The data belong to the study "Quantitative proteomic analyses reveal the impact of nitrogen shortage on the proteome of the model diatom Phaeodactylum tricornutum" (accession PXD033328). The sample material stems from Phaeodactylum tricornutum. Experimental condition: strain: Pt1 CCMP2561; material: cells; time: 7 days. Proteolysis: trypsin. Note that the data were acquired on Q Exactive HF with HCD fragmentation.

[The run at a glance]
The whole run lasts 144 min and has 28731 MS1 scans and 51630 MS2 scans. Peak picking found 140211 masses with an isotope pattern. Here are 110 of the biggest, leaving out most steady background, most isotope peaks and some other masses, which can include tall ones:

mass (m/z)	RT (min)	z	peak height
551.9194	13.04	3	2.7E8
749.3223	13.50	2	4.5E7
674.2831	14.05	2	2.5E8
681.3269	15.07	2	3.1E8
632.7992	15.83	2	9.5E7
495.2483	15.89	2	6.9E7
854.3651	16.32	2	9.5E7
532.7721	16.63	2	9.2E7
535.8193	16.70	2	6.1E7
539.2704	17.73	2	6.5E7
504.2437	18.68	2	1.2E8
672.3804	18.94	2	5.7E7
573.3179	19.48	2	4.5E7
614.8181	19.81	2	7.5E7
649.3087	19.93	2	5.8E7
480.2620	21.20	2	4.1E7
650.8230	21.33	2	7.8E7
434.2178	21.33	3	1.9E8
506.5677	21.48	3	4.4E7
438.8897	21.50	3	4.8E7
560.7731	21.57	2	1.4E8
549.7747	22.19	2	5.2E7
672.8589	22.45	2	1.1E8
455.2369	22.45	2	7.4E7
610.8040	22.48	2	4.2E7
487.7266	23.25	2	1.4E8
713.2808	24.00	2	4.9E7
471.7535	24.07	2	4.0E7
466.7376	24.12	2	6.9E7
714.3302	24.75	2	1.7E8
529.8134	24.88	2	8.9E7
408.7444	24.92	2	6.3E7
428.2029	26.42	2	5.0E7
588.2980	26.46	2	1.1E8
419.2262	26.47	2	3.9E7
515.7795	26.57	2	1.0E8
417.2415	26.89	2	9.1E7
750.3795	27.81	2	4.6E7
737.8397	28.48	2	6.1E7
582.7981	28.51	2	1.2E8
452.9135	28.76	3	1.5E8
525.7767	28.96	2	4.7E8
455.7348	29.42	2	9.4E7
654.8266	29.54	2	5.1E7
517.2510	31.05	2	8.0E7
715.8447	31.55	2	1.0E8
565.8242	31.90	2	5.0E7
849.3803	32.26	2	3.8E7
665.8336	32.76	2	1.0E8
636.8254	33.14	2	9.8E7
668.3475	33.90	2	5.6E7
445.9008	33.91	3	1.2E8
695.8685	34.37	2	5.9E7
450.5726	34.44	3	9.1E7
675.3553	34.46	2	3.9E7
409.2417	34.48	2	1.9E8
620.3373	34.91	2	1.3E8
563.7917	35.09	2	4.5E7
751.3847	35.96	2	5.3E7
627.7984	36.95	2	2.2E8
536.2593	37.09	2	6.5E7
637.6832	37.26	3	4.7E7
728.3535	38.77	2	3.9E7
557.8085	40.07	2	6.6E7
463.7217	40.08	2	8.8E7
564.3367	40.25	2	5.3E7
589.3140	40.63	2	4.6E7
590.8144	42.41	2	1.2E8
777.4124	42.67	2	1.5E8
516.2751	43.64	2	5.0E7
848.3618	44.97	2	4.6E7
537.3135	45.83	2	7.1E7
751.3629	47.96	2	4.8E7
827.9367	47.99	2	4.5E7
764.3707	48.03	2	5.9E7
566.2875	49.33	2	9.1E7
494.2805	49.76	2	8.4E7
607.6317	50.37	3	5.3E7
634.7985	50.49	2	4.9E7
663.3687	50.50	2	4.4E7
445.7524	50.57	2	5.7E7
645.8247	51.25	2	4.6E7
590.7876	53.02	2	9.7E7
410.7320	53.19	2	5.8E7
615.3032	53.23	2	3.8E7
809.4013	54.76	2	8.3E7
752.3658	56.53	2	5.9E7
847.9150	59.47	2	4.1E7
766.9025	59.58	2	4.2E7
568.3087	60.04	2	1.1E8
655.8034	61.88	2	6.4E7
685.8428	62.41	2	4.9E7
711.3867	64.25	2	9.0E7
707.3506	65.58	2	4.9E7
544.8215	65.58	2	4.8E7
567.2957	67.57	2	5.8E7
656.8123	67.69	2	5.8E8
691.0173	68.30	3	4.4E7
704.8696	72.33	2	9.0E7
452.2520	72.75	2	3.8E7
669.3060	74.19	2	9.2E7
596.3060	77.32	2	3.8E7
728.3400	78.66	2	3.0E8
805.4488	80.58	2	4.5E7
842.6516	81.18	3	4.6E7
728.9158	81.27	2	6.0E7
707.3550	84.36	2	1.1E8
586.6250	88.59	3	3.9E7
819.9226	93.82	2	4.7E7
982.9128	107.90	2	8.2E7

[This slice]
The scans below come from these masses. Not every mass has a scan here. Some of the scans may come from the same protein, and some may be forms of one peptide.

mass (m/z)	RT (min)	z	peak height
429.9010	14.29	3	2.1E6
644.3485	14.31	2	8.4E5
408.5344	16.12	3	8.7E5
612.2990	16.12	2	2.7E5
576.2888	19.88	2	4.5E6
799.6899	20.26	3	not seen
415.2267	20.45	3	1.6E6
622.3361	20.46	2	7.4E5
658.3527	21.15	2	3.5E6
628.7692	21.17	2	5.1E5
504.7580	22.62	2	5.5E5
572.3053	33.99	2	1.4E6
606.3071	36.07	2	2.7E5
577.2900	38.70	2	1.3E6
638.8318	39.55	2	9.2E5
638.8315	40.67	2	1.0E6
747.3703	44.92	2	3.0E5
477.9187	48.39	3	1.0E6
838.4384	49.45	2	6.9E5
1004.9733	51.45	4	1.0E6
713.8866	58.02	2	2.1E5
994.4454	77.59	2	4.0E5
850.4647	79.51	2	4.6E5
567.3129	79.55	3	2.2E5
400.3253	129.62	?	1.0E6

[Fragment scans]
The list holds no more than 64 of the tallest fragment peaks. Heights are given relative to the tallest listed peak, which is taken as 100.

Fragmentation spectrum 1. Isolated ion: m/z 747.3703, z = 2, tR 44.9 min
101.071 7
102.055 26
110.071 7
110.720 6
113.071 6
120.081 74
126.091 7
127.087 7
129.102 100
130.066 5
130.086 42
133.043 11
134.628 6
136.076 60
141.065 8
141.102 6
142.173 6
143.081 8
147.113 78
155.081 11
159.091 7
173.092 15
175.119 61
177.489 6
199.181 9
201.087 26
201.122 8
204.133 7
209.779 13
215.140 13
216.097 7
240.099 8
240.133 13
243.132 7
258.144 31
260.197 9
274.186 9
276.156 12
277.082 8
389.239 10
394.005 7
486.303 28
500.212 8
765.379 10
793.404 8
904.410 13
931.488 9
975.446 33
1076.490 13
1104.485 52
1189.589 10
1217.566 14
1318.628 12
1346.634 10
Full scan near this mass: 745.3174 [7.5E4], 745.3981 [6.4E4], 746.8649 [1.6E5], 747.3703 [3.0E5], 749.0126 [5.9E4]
First choice: AELDRDFQELEK selected as M+1
Confidence: 99%
Fragment assignments: Q immonium at 101.071, E immonium at 102.055, F immonium at 120.081, y1-H2O+ at 129.102, y1-NH3+ at 130.086, y1+ at 147.113, a2+ at 173.092, b2+ at 201.087, internal EL-CO at 215.140, internal EL at 243.132, y2-H2O+ at 258.144, y2+ at 276.156, y3+ at 389.239, y6+ at 793.404, b8+ at 975.446, b9+ at 1104.485, a10+ at 1189.589, b10+ at 1217.566, a11+ at 1318.628, b11+ at 1346.634

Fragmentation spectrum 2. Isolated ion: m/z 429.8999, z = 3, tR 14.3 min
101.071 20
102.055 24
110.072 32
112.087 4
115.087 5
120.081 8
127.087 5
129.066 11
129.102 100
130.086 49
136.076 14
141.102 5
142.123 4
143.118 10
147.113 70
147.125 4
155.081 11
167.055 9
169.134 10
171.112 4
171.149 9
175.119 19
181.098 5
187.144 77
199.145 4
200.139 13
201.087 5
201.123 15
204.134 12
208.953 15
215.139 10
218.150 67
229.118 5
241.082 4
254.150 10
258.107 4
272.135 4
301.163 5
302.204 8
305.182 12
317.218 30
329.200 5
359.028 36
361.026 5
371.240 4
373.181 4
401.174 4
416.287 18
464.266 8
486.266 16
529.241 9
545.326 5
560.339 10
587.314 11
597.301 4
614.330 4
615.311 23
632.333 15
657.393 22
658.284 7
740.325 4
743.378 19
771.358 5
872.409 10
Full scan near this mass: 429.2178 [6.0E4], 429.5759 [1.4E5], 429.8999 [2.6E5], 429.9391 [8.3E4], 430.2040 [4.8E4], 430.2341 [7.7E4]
First choice: TIRDEQEVVAK
Confidence: 99%
Fragment assignments: Q immonium at 101.071, E immonium at 102.055, R-NH3 immonium at 112.087, y1-H2O+ at 129.102, y1-NH3+ at 130.086, internal VA-CO at 143.118, y1+ at 147.113, internal VA at 171.112, internal VV-CO at 171.149, a2+ at 187.144, internal VV at 199.145, y2-H2O+ at 200.139, y2-NH3+ at 201.123, b2+ at 215.139, y2+ at 218.150, internal EV at 229.118, internal EQ at 258.107, internal RD at 272.135, y3+ at 317.218, b3+ at 371.240, y4+ at 416.287, b4+ at 486.266, internal RDEQ at 529.241, y5+ at 545.326, a5+ at 587.314, b5-H2O+ at 597.301, b5+ at 615.311, b7+ at 872.409

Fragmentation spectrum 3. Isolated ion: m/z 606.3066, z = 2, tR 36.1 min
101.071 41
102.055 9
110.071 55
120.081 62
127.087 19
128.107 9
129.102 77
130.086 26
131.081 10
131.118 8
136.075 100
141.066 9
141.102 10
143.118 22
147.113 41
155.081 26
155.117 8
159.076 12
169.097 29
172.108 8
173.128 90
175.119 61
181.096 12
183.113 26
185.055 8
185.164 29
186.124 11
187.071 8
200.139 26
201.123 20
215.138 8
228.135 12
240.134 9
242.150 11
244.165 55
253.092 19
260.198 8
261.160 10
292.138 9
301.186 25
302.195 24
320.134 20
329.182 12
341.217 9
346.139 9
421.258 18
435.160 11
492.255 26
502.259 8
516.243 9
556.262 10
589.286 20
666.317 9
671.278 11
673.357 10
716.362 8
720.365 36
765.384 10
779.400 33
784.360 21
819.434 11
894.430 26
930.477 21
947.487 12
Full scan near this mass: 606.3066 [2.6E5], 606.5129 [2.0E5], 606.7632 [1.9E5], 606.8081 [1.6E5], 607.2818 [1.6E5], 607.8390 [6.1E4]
First choice: TVQVLDAM[+15.9949]YR
Confidence: 99%
Fragment assignments: Q immonium at 101.071, Y immonium at 136.075, a2+ at 173.128, y1+ at 175.119, b2-H2O+ at 183.113, b2+ at 201.123, a3+ at 301.186, b3+ at 329.182, internal QVL at 341.217, y4-CH4SO+ at 492.255, y4+ at 556.262, y5+ at 671.278, y6-CH4SO+ at 720.365, y6+ at 784.360, y7-CH4SO+ at 819.434, y8-CH4SO+ at 947.487

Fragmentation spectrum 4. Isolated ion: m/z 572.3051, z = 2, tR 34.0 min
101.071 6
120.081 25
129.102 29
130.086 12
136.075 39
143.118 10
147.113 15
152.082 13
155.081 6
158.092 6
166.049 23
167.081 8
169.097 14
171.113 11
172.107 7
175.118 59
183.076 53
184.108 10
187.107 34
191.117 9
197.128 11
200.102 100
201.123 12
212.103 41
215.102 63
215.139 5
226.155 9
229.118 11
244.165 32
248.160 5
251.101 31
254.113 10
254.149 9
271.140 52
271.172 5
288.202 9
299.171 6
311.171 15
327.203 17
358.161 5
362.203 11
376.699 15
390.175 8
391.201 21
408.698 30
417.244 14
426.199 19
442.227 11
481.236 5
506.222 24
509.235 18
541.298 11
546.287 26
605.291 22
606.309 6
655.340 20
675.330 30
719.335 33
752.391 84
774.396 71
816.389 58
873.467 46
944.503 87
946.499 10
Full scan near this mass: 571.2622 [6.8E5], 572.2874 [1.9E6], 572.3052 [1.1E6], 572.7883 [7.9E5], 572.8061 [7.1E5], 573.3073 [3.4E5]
First choice: AQAVVEELER
Confidence: 99%
Fragment assignments: Q immonium at 101.071, y1-NH3+ at 158.092, a2+ at 172.107, y1+ at 175.118, b2-NH3+ at 183.076, b2+ at 200.102, b3-NH3+ at 254.113, b3+ at 271.140, internal QAV at 299.171, internal VEE at 358.161, y3+ at 417.244, y4+ at 546.287, y5+ at 675.330, y6+ at 774.396, y7+ at 873.467, y8+ at 944.503

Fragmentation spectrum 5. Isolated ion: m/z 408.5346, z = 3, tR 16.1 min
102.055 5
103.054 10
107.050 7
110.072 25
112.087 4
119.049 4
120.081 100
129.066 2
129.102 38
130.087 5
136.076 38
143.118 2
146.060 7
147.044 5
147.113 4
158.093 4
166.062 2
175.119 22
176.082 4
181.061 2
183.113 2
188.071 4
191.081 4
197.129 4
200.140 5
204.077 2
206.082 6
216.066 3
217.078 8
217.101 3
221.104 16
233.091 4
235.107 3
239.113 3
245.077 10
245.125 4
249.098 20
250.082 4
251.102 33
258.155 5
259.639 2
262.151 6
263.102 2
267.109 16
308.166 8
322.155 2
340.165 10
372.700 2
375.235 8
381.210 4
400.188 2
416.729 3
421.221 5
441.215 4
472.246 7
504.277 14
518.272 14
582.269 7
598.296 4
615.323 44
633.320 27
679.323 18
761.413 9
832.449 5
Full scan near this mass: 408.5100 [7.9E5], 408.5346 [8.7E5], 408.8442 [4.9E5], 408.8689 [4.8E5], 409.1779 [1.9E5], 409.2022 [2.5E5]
First choice: FDEAKEELSR
Confidence: 99%
Fragment assignments: E immonium at 102.055, R-NH3 immonium at 112.087, F immonium at 120.081, y1-NH3+ at 158.093, y1+ at 175.119, a2+ at 235.107, y2-NH3+ at 245.125, y2+ at 262.151, b2+ at 263.102, y6-NH3++ at 372.700, y3+ at 375.235, y6++ at 381.210, y7++ at 416.729, y8-H2O++ at 472.246, y4+ at 504.277, y5+ at 633.320, y6+ at 761.413, y7+ at 832.449

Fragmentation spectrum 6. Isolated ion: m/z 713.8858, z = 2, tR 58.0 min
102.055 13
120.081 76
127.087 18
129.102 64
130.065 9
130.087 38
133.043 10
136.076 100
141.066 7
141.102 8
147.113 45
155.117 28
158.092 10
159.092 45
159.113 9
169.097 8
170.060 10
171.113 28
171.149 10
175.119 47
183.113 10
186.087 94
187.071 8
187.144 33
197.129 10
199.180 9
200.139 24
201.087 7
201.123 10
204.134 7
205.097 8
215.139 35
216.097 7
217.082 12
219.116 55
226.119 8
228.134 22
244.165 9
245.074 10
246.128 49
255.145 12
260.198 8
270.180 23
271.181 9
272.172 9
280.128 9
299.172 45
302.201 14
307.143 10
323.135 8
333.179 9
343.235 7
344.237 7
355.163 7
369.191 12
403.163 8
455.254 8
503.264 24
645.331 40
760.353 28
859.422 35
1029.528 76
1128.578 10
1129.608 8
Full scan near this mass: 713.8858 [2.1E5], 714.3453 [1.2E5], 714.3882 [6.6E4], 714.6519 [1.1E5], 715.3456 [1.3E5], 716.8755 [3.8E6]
First choice: ANLVGIVDSASQPR
Confidence: 99%
Fragment assignments: a2+ at 158.092, y1+ at 175.119, b2+ at 186.087, y2-NH3+ at 255.145, internal LVG at 270.180, a3+ at 271.181, y2+ at 272.172, b3+ at 299.172, b5+ at 455.254, y6+ at 645.331, y7+ at 760.353, y8+ at 859.422, y10+ at 1029.528

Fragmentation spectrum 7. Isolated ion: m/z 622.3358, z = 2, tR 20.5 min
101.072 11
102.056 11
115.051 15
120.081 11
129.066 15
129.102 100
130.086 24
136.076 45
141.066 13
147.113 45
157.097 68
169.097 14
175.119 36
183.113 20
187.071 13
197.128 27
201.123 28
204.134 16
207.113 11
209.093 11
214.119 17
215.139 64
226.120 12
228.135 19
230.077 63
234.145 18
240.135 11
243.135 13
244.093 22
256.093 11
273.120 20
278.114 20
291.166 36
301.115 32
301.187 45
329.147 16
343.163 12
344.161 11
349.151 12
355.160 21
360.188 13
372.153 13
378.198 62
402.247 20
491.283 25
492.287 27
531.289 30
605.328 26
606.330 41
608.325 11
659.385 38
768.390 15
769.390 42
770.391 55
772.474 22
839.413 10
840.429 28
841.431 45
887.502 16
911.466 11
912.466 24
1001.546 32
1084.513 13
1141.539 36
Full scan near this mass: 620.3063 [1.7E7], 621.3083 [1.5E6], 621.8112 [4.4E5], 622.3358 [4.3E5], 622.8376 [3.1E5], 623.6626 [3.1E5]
First choice: EINDLKENIR
Confidence: 99%
Fragment assignments: a1+ at 102.056, y1+ at 175.119, a2+ at 215.139, b2+ at 243.135, y3+ at 402.247, y4+ at 531.289, y5+ at 659.385, y6+ at 772.474, y7+ at 887.502, y8+ at 1001.546

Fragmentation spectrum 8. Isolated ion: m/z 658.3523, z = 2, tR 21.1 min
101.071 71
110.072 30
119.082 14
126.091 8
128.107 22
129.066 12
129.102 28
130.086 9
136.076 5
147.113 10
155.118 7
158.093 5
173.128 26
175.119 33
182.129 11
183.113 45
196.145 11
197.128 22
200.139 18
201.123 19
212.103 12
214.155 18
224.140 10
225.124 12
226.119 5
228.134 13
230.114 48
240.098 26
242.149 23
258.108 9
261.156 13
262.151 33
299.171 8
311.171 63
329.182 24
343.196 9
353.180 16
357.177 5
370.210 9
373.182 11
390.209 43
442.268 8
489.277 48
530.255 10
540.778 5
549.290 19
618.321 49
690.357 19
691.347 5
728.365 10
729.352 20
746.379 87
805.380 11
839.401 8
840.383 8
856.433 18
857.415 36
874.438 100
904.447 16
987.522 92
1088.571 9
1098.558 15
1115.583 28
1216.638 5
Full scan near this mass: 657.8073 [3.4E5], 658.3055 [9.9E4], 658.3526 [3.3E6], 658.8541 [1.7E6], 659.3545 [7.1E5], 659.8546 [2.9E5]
First choice: VTQLQQEVQSR
Confidence: 99%
Fragment assignments: Q immonium at 101.071, y1-NH3+ at 158.093, a2+ at 173.128, y1+ at 175.119, b2-H2O+ at 183.113, internal VQ-CO at 200.139, b2+ at 201.123, internal TQ-H2O at 212.103, internal QL-CO at 214.155, internal VQ at 228.134, internal TQ at 230.114, internal QE-H2O at 240.098, internal QL at 242.149, internal QE at 258.108, y2+ at 262.151, b3-H2O+ at 311.171, b3+ at 329.182, internal TQL at 343.196, internal QEV at 357.177, internal QLQ at 370.210, y3-NH3+ at 373.182, y3+ at 390.209, b4+ at 442.268, y4+ at 489.277, y9-H2O++ at 549.290, y5+ at 618.321, y6-H2O+ at 728.365, y6-NH3+ at 729.352, y6+ at 746.379, y7-H2O+ at 856.433, y7-NH3+ at 857.415, y7+ at 874.438, y8+ at 987.522, y9-NH3+ at 1098.558, y9+ at 1115.583, y10+ at 1216.638

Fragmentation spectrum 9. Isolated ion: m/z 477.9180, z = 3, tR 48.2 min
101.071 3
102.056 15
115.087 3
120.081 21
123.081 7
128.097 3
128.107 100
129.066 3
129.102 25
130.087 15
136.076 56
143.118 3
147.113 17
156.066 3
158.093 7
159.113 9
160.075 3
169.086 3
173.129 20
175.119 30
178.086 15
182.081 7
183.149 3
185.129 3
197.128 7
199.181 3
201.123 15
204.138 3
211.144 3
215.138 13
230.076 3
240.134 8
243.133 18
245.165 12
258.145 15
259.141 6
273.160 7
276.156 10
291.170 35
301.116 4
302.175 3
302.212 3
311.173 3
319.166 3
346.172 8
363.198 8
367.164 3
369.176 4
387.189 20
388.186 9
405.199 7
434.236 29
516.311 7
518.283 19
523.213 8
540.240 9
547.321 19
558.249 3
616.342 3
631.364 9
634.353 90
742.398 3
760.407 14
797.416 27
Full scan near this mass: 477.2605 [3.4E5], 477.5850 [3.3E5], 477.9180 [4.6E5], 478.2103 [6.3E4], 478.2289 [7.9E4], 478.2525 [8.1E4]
First choice: EKDNAIELLEEK selected as M+1
Confidence: 99%
Fragment assignments: a1+ at 102.056, y1-H2O+ at 129.102, y1-NH3+ at 130.087, y1+ at 147.113, b3-H2O++ at 178.086, b2-H2O+ at 240.134, b2+ at 258.145, y2+ at 276.156, internal DNA at 301.116, y3-H2O+ at 387.189, y3+ at 405.199, y4+ at 518.283, b5-H2O+ at 540.240, b5+ at 558.249, y5+ at 631.364, y6-H2O+ at 742.398, y6+ at 760.407

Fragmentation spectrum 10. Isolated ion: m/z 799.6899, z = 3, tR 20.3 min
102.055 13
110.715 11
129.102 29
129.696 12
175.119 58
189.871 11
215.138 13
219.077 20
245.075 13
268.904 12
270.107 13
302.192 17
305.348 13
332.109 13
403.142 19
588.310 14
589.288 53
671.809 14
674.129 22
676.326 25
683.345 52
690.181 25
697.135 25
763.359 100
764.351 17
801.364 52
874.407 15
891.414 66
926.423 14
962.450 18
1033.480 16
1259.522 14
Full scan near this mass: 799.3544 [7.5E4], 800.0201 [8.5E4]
First choice: ASEDVGKDLDGEM[+15.9949]AAQSSPETSR selected as M+1
Confidence: 90%
Fragment assignments: E immonium at 102.055, y1+ at 175.119, internal M[+15.9949]A at 219.077, internal ED at 245.075, b3-H2O+ at 270.107, internal SED at 332.109, b4+ at 403.142, y5+ at 589.288, y6+ at 676.326, y7+ at 763.359, y8+ at 891.414, y9+ at 962.450, y10+ at 1033.480

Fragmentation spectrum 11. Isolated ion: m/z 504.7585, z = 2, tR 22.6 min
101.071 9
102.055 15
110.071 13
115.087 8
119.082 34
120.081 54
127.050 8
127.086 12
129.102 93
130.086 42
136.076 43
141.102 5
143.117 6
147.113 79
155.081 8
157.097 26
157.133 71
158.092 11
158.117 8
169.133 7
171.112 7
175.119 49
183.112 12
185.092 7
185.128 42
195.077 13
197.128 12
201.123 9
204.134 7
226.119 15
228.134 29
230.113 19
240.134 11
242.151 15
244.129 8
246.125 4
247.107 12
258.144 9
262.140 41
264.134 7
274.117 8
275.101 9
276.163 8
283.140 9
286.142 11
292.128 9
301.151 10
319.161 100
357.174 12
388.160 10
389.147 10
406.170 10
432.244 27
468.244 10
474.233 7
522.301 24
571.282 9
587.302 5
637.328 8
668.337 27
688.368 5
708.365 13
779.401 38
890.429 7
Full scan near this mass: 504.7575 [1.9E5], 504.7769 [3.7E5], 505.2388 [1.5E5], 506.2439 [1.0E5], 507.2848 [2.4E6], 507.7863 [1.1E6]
First choice: TQAADYLAR
Confidence: 99%
Fragment assignments: Q immonium at 101.071, Y immonium at 136.076, y1-NH3+ at 158.092, y1+ at 175.119, b2+ at 230.113, b3-H2O+ at 283.140, b3+ at 301.151, y4+ at 522.301, y5+ at 637.328, y6+ at 708.365, y7+ at 779.401, y8-NH3+ at 890.429

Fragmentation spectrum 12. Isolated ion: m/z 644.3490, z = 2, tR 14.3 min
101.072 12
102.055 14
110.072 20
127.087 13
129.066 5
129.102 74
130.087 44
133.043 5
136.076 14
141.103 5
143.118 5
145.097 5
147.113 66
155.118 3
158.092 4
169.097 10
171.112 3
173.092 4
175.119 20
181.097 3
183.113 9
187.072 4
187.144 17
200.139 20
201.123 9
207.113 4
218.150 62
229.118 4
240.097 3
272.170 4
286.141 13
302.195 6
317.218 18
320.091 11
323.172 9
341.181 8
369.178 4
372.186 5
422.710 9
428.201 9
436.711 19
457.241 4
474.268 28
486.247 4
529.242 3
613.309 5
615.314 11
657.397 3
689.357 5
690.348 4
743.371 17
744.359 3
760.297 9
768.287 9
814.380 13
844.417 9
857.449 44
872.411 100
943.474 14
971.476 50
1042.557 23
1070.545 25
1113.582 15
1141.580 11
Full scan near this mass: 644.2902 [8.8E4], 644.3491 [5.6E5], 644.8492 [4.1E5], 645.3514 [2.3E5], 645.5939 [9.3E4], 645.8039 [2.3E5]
Same neutral mass as scan 2, at another charge and at about the same time. The peaks in common include scan 2's b5+, b7+, y1+, y2+ and y3+.
First choice: TIRDEQEVVAK
Confidence: 99%
Fragment assignments: Q immonium at 101.072, E immonium at 102.055, y1-H2O+ at 129.102, y1-NH3+ at 130.087, internal VA-CO at 143.118, y1+ at 147.113, internal VA at 171.112, a2+ at 187.144, y2-H2O+ at 200.139, y2-NH3+ at 201.123, y2+ at 218.150, internal EV at 229.118, y3+ at 317.218, b6++ at 372.186, b7-NH3++ at 428.201, b7++ at 436.711, b8++ at 486.247, b5+ at 615.314, b6+ at 743.371, a7+ at 844.417, b7+ at 872.411, b8+ at 971.476, a9+ at 1042.557, b9+ at 1070.545, b10+ at 1141.580

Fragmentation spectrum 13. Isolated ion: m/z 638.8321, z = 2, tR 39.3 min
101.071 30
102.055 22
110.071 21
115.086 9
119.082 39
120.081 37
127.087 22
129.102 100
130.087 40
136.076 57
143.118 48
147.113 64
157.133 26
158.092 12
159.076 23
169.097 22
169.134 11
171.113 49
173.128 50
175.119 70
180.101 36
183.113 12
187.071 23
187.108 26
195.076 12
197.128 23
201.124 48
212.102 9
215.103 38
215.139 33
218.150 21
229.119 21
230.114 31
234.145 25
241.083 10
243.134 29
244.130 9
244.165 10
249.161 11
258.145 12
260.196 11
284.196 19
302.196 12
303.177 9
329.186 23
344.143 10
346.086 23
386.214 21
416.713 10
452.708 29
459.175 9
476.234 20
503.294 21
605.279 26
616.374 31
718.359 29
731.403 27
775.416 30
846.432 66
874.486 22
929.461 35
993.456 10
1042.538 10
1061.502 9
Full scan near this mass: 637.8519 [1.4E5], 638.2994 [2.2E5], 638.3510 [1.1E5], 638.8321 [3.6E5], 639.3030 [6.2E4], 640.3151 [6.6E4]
First choice: VALM[+15.9949]DDLTVQR
Confidence: 99%
Fragment assignments: Q immonium at 101.071, a2+ at 143.118, y1-NH3+ at 158.092, b2+ at 171.113, y1+ at 175.119, b3+ at 284.196, y2+ at 303.177, internal DDL at 344.143, y4+ at 503.294, y5+ at 616.374, y6+ at 731.403, y7+ at 846.432, y8-CH4SO+ at 929.461, y8+ at 993.456

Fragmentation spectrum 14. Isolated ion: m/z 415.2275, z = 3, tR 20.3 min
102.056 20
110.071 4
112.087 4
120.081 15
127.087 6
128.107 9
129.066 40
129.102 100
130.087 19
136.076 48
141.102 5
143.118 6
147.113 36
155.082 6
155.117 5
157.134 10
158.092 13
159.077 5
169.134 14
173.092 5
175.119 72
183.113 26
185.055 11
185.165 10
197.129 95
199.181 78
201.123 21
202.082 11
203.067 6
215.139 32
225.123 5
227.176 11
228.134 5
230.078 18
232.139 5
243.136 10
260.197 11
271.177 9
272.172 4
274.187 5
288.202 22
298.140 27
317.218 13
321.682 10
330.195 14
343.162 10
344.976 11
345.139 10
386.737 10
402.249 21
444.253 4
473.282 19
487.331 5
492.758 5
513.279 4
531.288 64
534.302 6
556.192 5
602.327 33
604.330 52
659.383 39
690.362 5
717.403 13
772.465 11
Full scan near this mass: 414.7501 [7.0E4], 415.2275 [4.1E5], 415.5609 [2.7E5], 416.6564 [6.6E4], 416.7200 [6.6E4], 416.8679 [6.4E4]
The same neutral mass as scan 7, in a different charge state and at about the same time. Recurring here: that scan's b2+, y1+, y3+, y4+, y5+ and y6+.
First choice: EINDLKENIR
Confidence: 99%
Fragment assignments: a1+ at 102.056, R-NH3 immonium at 112.087, y1-NH3+ at 158.092, y1+ at 175.119, a2+ at 215.139, b2-H2O+ at 225.123, b2+ at 243.136, y2-NH3+ at 271.177, y2+ at 288.202, y5-NH3++ at 321.682, y5++ at 330.195, internal IND at 343.162, y6++ at 386.737, y3+ at 402.249, y7++ at 444.253, y8-NH3++ at 492.758, y4-H2O+ at 513.279, y4+ at 531.288, y5+ at 659.383, y6+ at 772.465

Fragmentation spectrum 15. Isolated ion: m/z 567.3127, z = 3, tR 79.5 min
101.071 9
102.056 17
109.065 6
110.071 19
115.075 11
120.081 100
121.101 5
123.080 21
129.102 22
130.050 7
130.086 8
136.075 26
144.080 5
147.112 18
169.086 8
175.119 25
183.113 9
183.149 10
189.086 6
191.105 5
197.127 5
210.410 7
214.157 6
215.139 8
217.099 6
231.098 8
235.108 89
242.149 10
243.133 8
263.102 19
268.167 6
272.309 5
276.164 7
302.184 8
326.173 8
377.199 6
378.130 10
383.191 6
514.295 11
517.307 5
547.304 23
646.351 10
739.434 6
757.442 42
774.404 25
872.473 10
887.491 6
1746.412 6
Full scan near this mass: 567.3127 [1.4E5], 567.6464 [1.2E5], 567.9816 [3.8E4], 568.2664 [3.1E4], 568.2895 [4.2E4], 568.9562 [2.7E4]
First choice: LETEVQLLQEQITR
Confidence: 90%
Fragment assignments: Q immonium at 101.071, E immonium at 102.056, y1+ at 175.119, a2+ at 215.139, b2+ at 243.133, y2+ at 276.164, b3-H2O+ at 326.173, y4+ at 517.307, y5+ at 646.351, y6+ at 774.404, y7+ at 887.491

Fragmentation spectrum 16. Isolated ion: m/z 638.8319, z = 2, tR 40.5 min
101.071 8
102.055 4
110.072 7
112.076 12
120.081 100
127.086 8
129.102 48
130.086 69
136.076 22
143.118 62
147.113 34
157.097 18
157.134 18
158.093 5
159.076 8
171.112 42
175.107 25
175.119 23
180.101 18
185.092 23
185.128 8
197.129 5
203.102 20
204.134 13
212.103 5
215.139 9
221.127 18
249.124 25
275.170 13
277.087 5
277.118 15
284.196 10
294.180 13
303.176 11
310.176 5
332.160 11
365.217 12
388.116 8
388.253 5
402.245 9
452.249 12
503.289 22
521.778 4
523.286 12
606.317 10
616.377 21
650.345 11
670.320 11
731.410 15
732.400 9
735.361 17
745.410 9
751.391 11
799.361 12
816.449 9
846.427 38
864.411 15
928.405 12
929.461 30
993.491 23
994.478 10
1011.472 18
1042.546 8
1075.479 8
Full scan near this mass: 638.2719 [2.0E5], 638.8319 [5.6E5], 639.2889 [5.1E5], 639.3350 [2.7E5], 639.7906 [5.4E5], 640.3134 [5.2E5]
The same precursor as scan 13. The peaks in common include scan 13's b2+, b3+, y1+, y2+, y4+, y5+, y6+ and y7+.
First choice: VALM[+15.9949]DDLTVQR
Confidence: 99%
Fragment assignments: Q immonium at 101.071, a2+ at 143.118, y1-NH3+ at 158.093, b2+ at 171.112, y1+ at 175.119, b3+ at 284.196, y2+ at 303.176, internal ALM[+15.9949] at 332.160, y3+ at 402.245, y4+ at 503.289, y5+ at 616.377, y6+ at 731.410, y7+ at 846.427, y8-CH4SO+ at 929.461, y9-CH4SO+ at 1042.546

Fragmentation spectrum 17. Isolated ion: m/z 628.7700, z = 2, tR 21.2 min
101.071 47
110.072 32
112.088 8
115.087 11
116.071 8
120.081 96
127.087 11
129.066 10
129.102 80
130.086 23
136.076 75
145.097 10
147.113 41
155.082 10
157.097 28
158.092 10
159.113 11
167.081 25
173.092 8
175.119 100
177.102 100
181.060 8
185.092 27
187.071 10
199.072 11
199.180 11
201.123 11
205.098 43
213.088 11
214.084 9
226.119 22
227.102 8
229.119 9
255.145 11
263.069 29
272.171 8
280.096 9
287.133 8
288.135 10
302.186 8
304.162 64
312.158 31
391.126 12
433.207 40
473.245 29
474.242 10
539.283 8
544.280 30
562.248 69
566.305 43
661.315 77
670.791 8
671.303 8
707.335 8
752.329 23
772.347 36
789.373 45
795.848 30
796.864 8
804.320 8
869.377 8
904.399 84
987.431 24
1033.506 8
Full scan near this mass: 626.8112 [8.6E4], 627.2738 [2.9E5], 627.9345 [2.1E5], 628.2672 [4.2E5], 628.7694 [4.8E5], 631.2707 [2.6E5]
First choice: GFM[+15.9949]DQVEEER selected as M+1
Confidence: 99%
Fragment assignments: Q immonium at 101.071, R-NH3 immonium at 112.088, F immonium at 120.081, y1-NH3+ at 158.092, y1+ at 175.119, a2+ at 177.102, internal VE-CO at 201.123, b2+ at 205.098, internal VE at 229.119, internal M[+15.9949]D at 263.069, y2-NH3+ at 287.133, b3-CH4SO+ at 288.135, y2+ at 304.162, internal M[+15.9949]DQ at 391.126, y3+ at 433.207, y4+ at 562.248, y5+ at 661.315, y6-NH3+ at 772.347, y6+ at 789.373, y7+ at 904.399

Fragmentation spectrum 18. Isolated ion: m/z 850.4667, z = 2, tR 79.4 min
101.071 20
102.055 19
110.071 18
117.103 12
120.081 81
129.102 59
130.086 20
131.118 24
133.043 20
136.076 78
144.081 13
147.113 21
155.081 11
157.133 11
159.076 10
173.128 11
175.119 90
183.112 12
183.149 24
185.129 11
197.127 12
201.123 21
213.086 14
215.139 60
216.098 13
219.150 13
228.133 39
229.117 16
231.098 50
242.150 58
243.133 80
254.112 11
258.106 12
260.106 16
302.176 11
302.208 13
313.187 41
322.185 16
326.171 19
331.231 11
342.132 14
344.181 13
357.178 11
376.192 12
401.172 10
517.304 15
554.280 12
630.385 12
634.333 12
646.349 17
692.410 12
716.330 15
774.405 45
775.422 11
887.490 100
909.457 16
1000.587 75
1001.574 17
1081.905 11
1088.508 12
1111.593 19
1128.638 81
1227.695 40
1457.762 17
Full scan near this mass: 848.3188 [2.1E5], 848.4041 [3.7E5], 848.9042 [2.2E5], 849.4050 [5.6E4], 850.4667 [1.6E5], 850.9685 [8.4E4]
The same neutral mass as scan 15, at another charge and at about the same time. Shared peaks include that scan's b2+, y1+, y4+, y5+, y6+ and y7+.
First choice: LETEVQLLQEQITR
Confidence: 99%
Fragment assignments: Q immonium at 101.071, E immonium at 102.055, y1+ at 175.119, a2+ at 215.139, b2+ at 243.133, b3-H2O+ at 326.171, b3+ at 344.181, internal EVQ at 357.178, y4+ at 517.304, b5-H2O+ at 554.280, y5+ at 646.349, y6+ at 774.405, y7+ at 887.490, y8+ at 1000.587, y9-NH3+ at 1111.593, y9+ at 1128.638, y10+ at 1227.695

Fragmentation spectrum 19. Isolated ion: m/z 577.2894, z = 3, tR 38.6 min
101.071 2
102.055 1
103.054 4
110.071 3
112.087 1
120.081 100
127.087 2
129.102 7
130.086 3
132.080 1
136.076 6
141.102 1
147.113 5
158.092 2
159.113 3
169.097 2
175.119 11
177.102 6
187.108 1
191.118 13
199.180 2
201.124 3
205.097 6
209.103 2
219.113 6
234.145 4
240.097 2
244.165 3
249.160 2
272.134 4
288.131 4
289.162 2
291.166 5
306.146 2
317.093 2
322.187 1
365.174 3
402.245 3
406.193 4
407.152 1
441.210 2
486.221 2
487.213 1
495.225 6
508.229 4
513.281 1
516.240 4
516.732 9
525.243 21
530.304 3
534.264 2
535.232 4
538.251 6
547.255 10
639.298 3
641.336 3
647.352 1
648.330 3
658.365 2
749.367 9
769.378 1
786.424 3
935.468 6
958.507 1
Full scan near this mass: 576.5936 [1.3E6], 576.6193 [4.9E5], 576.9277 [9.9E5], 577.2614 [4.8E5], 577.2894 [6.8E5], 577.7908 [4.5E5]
First choice: RILNNEDTDREEPK selected as M+1
Confidence: 55%
Fragment assignments: E immonium at 102.055, R-NH3 immonium at 112.087, b2-NH3++ at 127.087, y1-H2O+ at 129.102, y1-NH3+ at 130.086, y1+ at 147.113, y3++ at 187.108, y2+ at 244.165, b4++ at 249.160, y8-H2O++ at 486.221, y8++ at 495.225, y5-NH3+ at 641.336, y5+ at 658.365

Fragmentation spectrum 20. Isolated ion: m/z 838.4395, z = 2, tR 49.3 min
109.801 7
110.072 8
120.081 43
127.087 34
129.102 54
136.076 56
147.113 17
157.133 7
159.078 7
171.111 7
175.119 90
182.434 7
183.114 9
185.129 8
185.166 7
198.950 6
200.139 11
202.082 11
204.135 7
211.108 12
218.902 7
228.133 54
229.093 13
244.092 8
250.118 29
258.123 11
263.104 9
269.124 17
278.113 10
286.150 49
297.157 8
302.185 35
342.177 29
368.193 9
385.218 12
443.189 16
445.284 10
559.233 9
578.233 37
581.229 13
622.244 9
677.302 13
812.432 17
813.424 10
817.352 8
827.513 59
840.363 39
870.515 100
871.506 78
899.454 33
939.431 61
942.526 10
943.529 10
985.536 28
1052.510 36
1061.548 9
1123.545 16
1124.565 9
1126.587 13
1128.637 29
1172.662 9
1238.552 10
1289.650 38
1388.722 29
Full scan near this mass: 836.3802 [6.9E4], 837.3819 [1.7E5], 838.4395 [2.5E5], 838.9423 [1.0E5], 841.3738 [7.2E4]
First choice: none found

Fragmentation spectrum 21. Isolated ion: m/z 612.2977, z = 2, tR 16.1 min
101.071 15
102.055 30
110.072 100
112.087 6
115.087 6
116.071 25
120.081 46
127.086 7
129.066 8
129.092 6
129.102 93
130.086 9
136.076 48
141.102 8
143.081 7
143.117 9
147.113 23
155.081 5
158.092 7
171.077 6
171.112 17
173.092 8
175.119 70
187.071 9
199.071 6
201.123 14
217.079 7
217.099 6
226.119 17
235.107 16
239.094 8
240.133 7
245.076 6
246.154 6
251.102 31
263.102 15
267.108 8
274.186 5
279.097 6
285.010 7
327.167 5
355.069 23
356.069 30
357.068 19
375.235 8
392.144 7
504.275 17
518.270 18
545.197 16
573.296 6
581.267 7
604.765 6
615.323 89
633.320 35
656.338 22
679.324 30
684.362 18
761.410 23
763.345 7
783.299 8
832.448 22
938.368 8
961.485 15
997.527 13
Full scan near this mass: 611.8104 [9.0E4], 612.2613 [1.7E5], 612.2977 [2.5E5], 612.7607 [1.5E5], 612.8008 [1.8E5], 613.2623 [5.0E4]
The same neutral mass as scan 5, at another charge and at about the same time. Recurring here: that scan's b2+, y1+, y3+, y4+, y5+, y6+ and y7+.
First choice: FDEAKEELSR
Confidence: 99%
Fragment assignments: E immonium at 102.055, R-NH3 immonium at 112.087, F immonium at 120.081, y1-NH3+ at 158.092, y1+ at 175.119, a2+ at 235.107, b2+ at 263.102, y3+ at 375.235, b3+ at 392.144, y4+ at 504.275, y5+ at 633.320, y6+ at 761.410, y7+ at 832.448, y8+ at 961.485

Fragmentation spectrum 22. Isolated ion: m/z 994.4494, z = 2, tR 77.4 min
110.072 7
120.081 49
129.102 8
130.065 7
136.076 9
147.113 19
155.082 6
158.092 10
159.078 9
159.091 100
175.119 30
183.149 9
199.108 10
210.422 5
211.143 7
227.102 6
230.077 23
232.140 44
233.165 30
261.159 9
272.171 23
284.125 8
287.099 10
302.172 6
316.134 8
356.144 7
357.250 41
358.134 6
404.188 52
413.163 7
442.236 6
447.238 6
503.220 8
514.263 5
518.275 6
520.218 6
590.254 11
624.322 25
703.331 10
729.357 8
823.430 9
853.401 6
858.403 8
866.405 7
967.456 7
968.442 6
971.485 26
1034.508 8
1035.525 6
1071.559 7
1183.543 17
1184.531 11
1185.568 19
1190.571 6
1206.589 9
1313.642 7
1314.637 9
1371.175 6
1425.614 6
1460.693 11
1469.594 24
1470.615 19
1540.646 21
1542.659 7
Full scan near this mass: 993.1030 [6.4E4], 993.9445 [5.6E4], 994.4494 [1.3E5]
First choice: FLWAGNDSETYLADGDGR selected as M+1
Confidence: 99%
Fragment assignments: F immonium at 120.081, Y immonium at 136.076, y1-NH3+ at 158.092, W immonium at 159.091, y1+ at 175.119, internal ND at 230.077, y2+ at 232.140, a2+ at 233.165, b2+ at 261.159, internal GND at 287.099, internal AGND at 358.134, y4+ at 404.188, b3+ at 447.238, b4+ at 518.275, y6+ at 590.254, y7+ at 703.331, y8+ at 866.405, y9+ at 967.456, y14+ at 1469.594, y15+ at 1540.646

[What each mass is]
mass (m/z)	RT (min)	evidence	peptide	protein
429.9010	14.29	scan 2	TIRDEQEVVAK	Uncharacterized protein (A0A8J9SCN6)
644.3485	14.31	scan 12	TIRDEQEVVAK	Uncharacterized protein (A0A8J9SCN6)
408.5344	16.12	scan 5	FDEAKEELSR	Uncharacterized protein (A0A8J9SCN6)
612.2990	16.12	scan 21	FDEAKEELSR	Uncharacterized protein (A0A8J9SCN6)
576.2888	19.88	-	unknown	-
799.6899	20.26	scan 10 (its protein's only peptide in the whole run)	ASEDVGKDLDGEM[+15.9949]AAQSSPETSR selected as M+1	Uncharacterized protein (A0A8J9TGN2) (rests on one peptide)
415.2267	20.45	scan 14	EINDLKENIR	Uncharacterized protein (A0A8J9SCN6)
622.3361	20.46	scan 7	EINDLKENIR	Uncharacterized protein (A0A8J9SCN6)
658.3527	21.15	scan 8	VTQLQQEVQSR	Uncharacterized protein (A0A8J9SCN6)
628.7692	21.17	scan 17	GFM[+15.9949]DQVEEER selected as M+1	Uncharacterized protein (A0A8J9SCN6)
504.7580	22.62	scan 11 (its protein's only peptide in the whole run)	TQAADYLAR	Uncharacterized protein (A0A8J9TGN2) (rests on one peptide)
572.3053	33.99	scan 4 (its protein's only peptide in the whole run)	AQAVVEELER	Plastid lipid-associated protein/fibrillin conserved domain-containing protein (B5Y4N5) (rests on one peptide)
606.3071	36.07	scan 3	TVQVLDAM[+15.9949]YR	Gfo/Idh/MocA-like oxidoreductase N-terminal domain-containing protein (B5Y5U5)
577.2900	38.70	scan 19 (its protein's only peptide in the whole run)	RILNNEDTDREEPK selected as M+1 (uncertain)	Uncharacterized protein (A0A8J9TGN2), if the peptide is right (rests on one peptide)
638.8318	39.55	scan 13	VALM[+15.9949]DDLTVQR	Uncharacterized protein (A0A8J9SCN6)
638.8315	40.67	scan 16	VALM[+15.9949]DDLTVQR	Uncharacterized protein (A0A8J9SCN6)
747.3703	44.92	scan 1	AELDRDFQELEK selected as M+1	Uncharacterized protein (A0A8J9SCN6)
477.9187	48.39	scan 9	EKDNAIELLEEK selected as M+1	Uncharacterized protein (A0A8J9SCN6)
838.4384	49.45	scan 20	unknown	-
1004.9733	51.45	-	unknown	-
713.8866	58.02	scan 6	ANLVGIVDSASQPR	Gfo/Idh/MocA-like oxidoreductase N-terminal domain-containing protein (B5Y5U5)
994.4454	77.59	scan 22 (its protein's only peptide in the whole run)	FLWAGNDSETYLADGDGR selected as M+1	Dienelactone hydrolase domain-containing protein (A0A8J9TEI9) (rests on one peptide)
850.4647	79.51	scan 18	LETEVQLLQEQITR	Uncharacterized protein (A0A8J9SCN6)
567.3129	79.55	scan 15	LETEVQLLQEQITR	Uncharacterized protein (A0A8J9SCN6)
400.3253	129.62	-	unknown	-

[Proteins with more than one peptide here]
- Scans 1, 2, 5, 7, 8, 9, 12, 13, 14, 15, 16, 17, 18 and 21: 9 peptides of Uncharacterized protein (PTTT1_LOCUS32557, A0A8J9SCN6). These scans cover residues 115-126, 130-152, 198-211, 250-259, 313-323, 372-392 and 557-566 of its 618 residues.
- Scans 3 and 6: 2 peptides of Gfo/Idh/MocA-like oxidoreductase N-terminal domain-containing protein (PHATR_33631, B5Y5U5). These scans cover residues 45-58 and 375-384 of its 400 residues.
- Scans 10 and 11: 2 peptides of Uncharacterized protein (PTTT1_LOCUS54102, A0A8J9TGN2). These scans cover residues 466-474 and 862-884 of its 911 residues. Scan 19 may belong here too.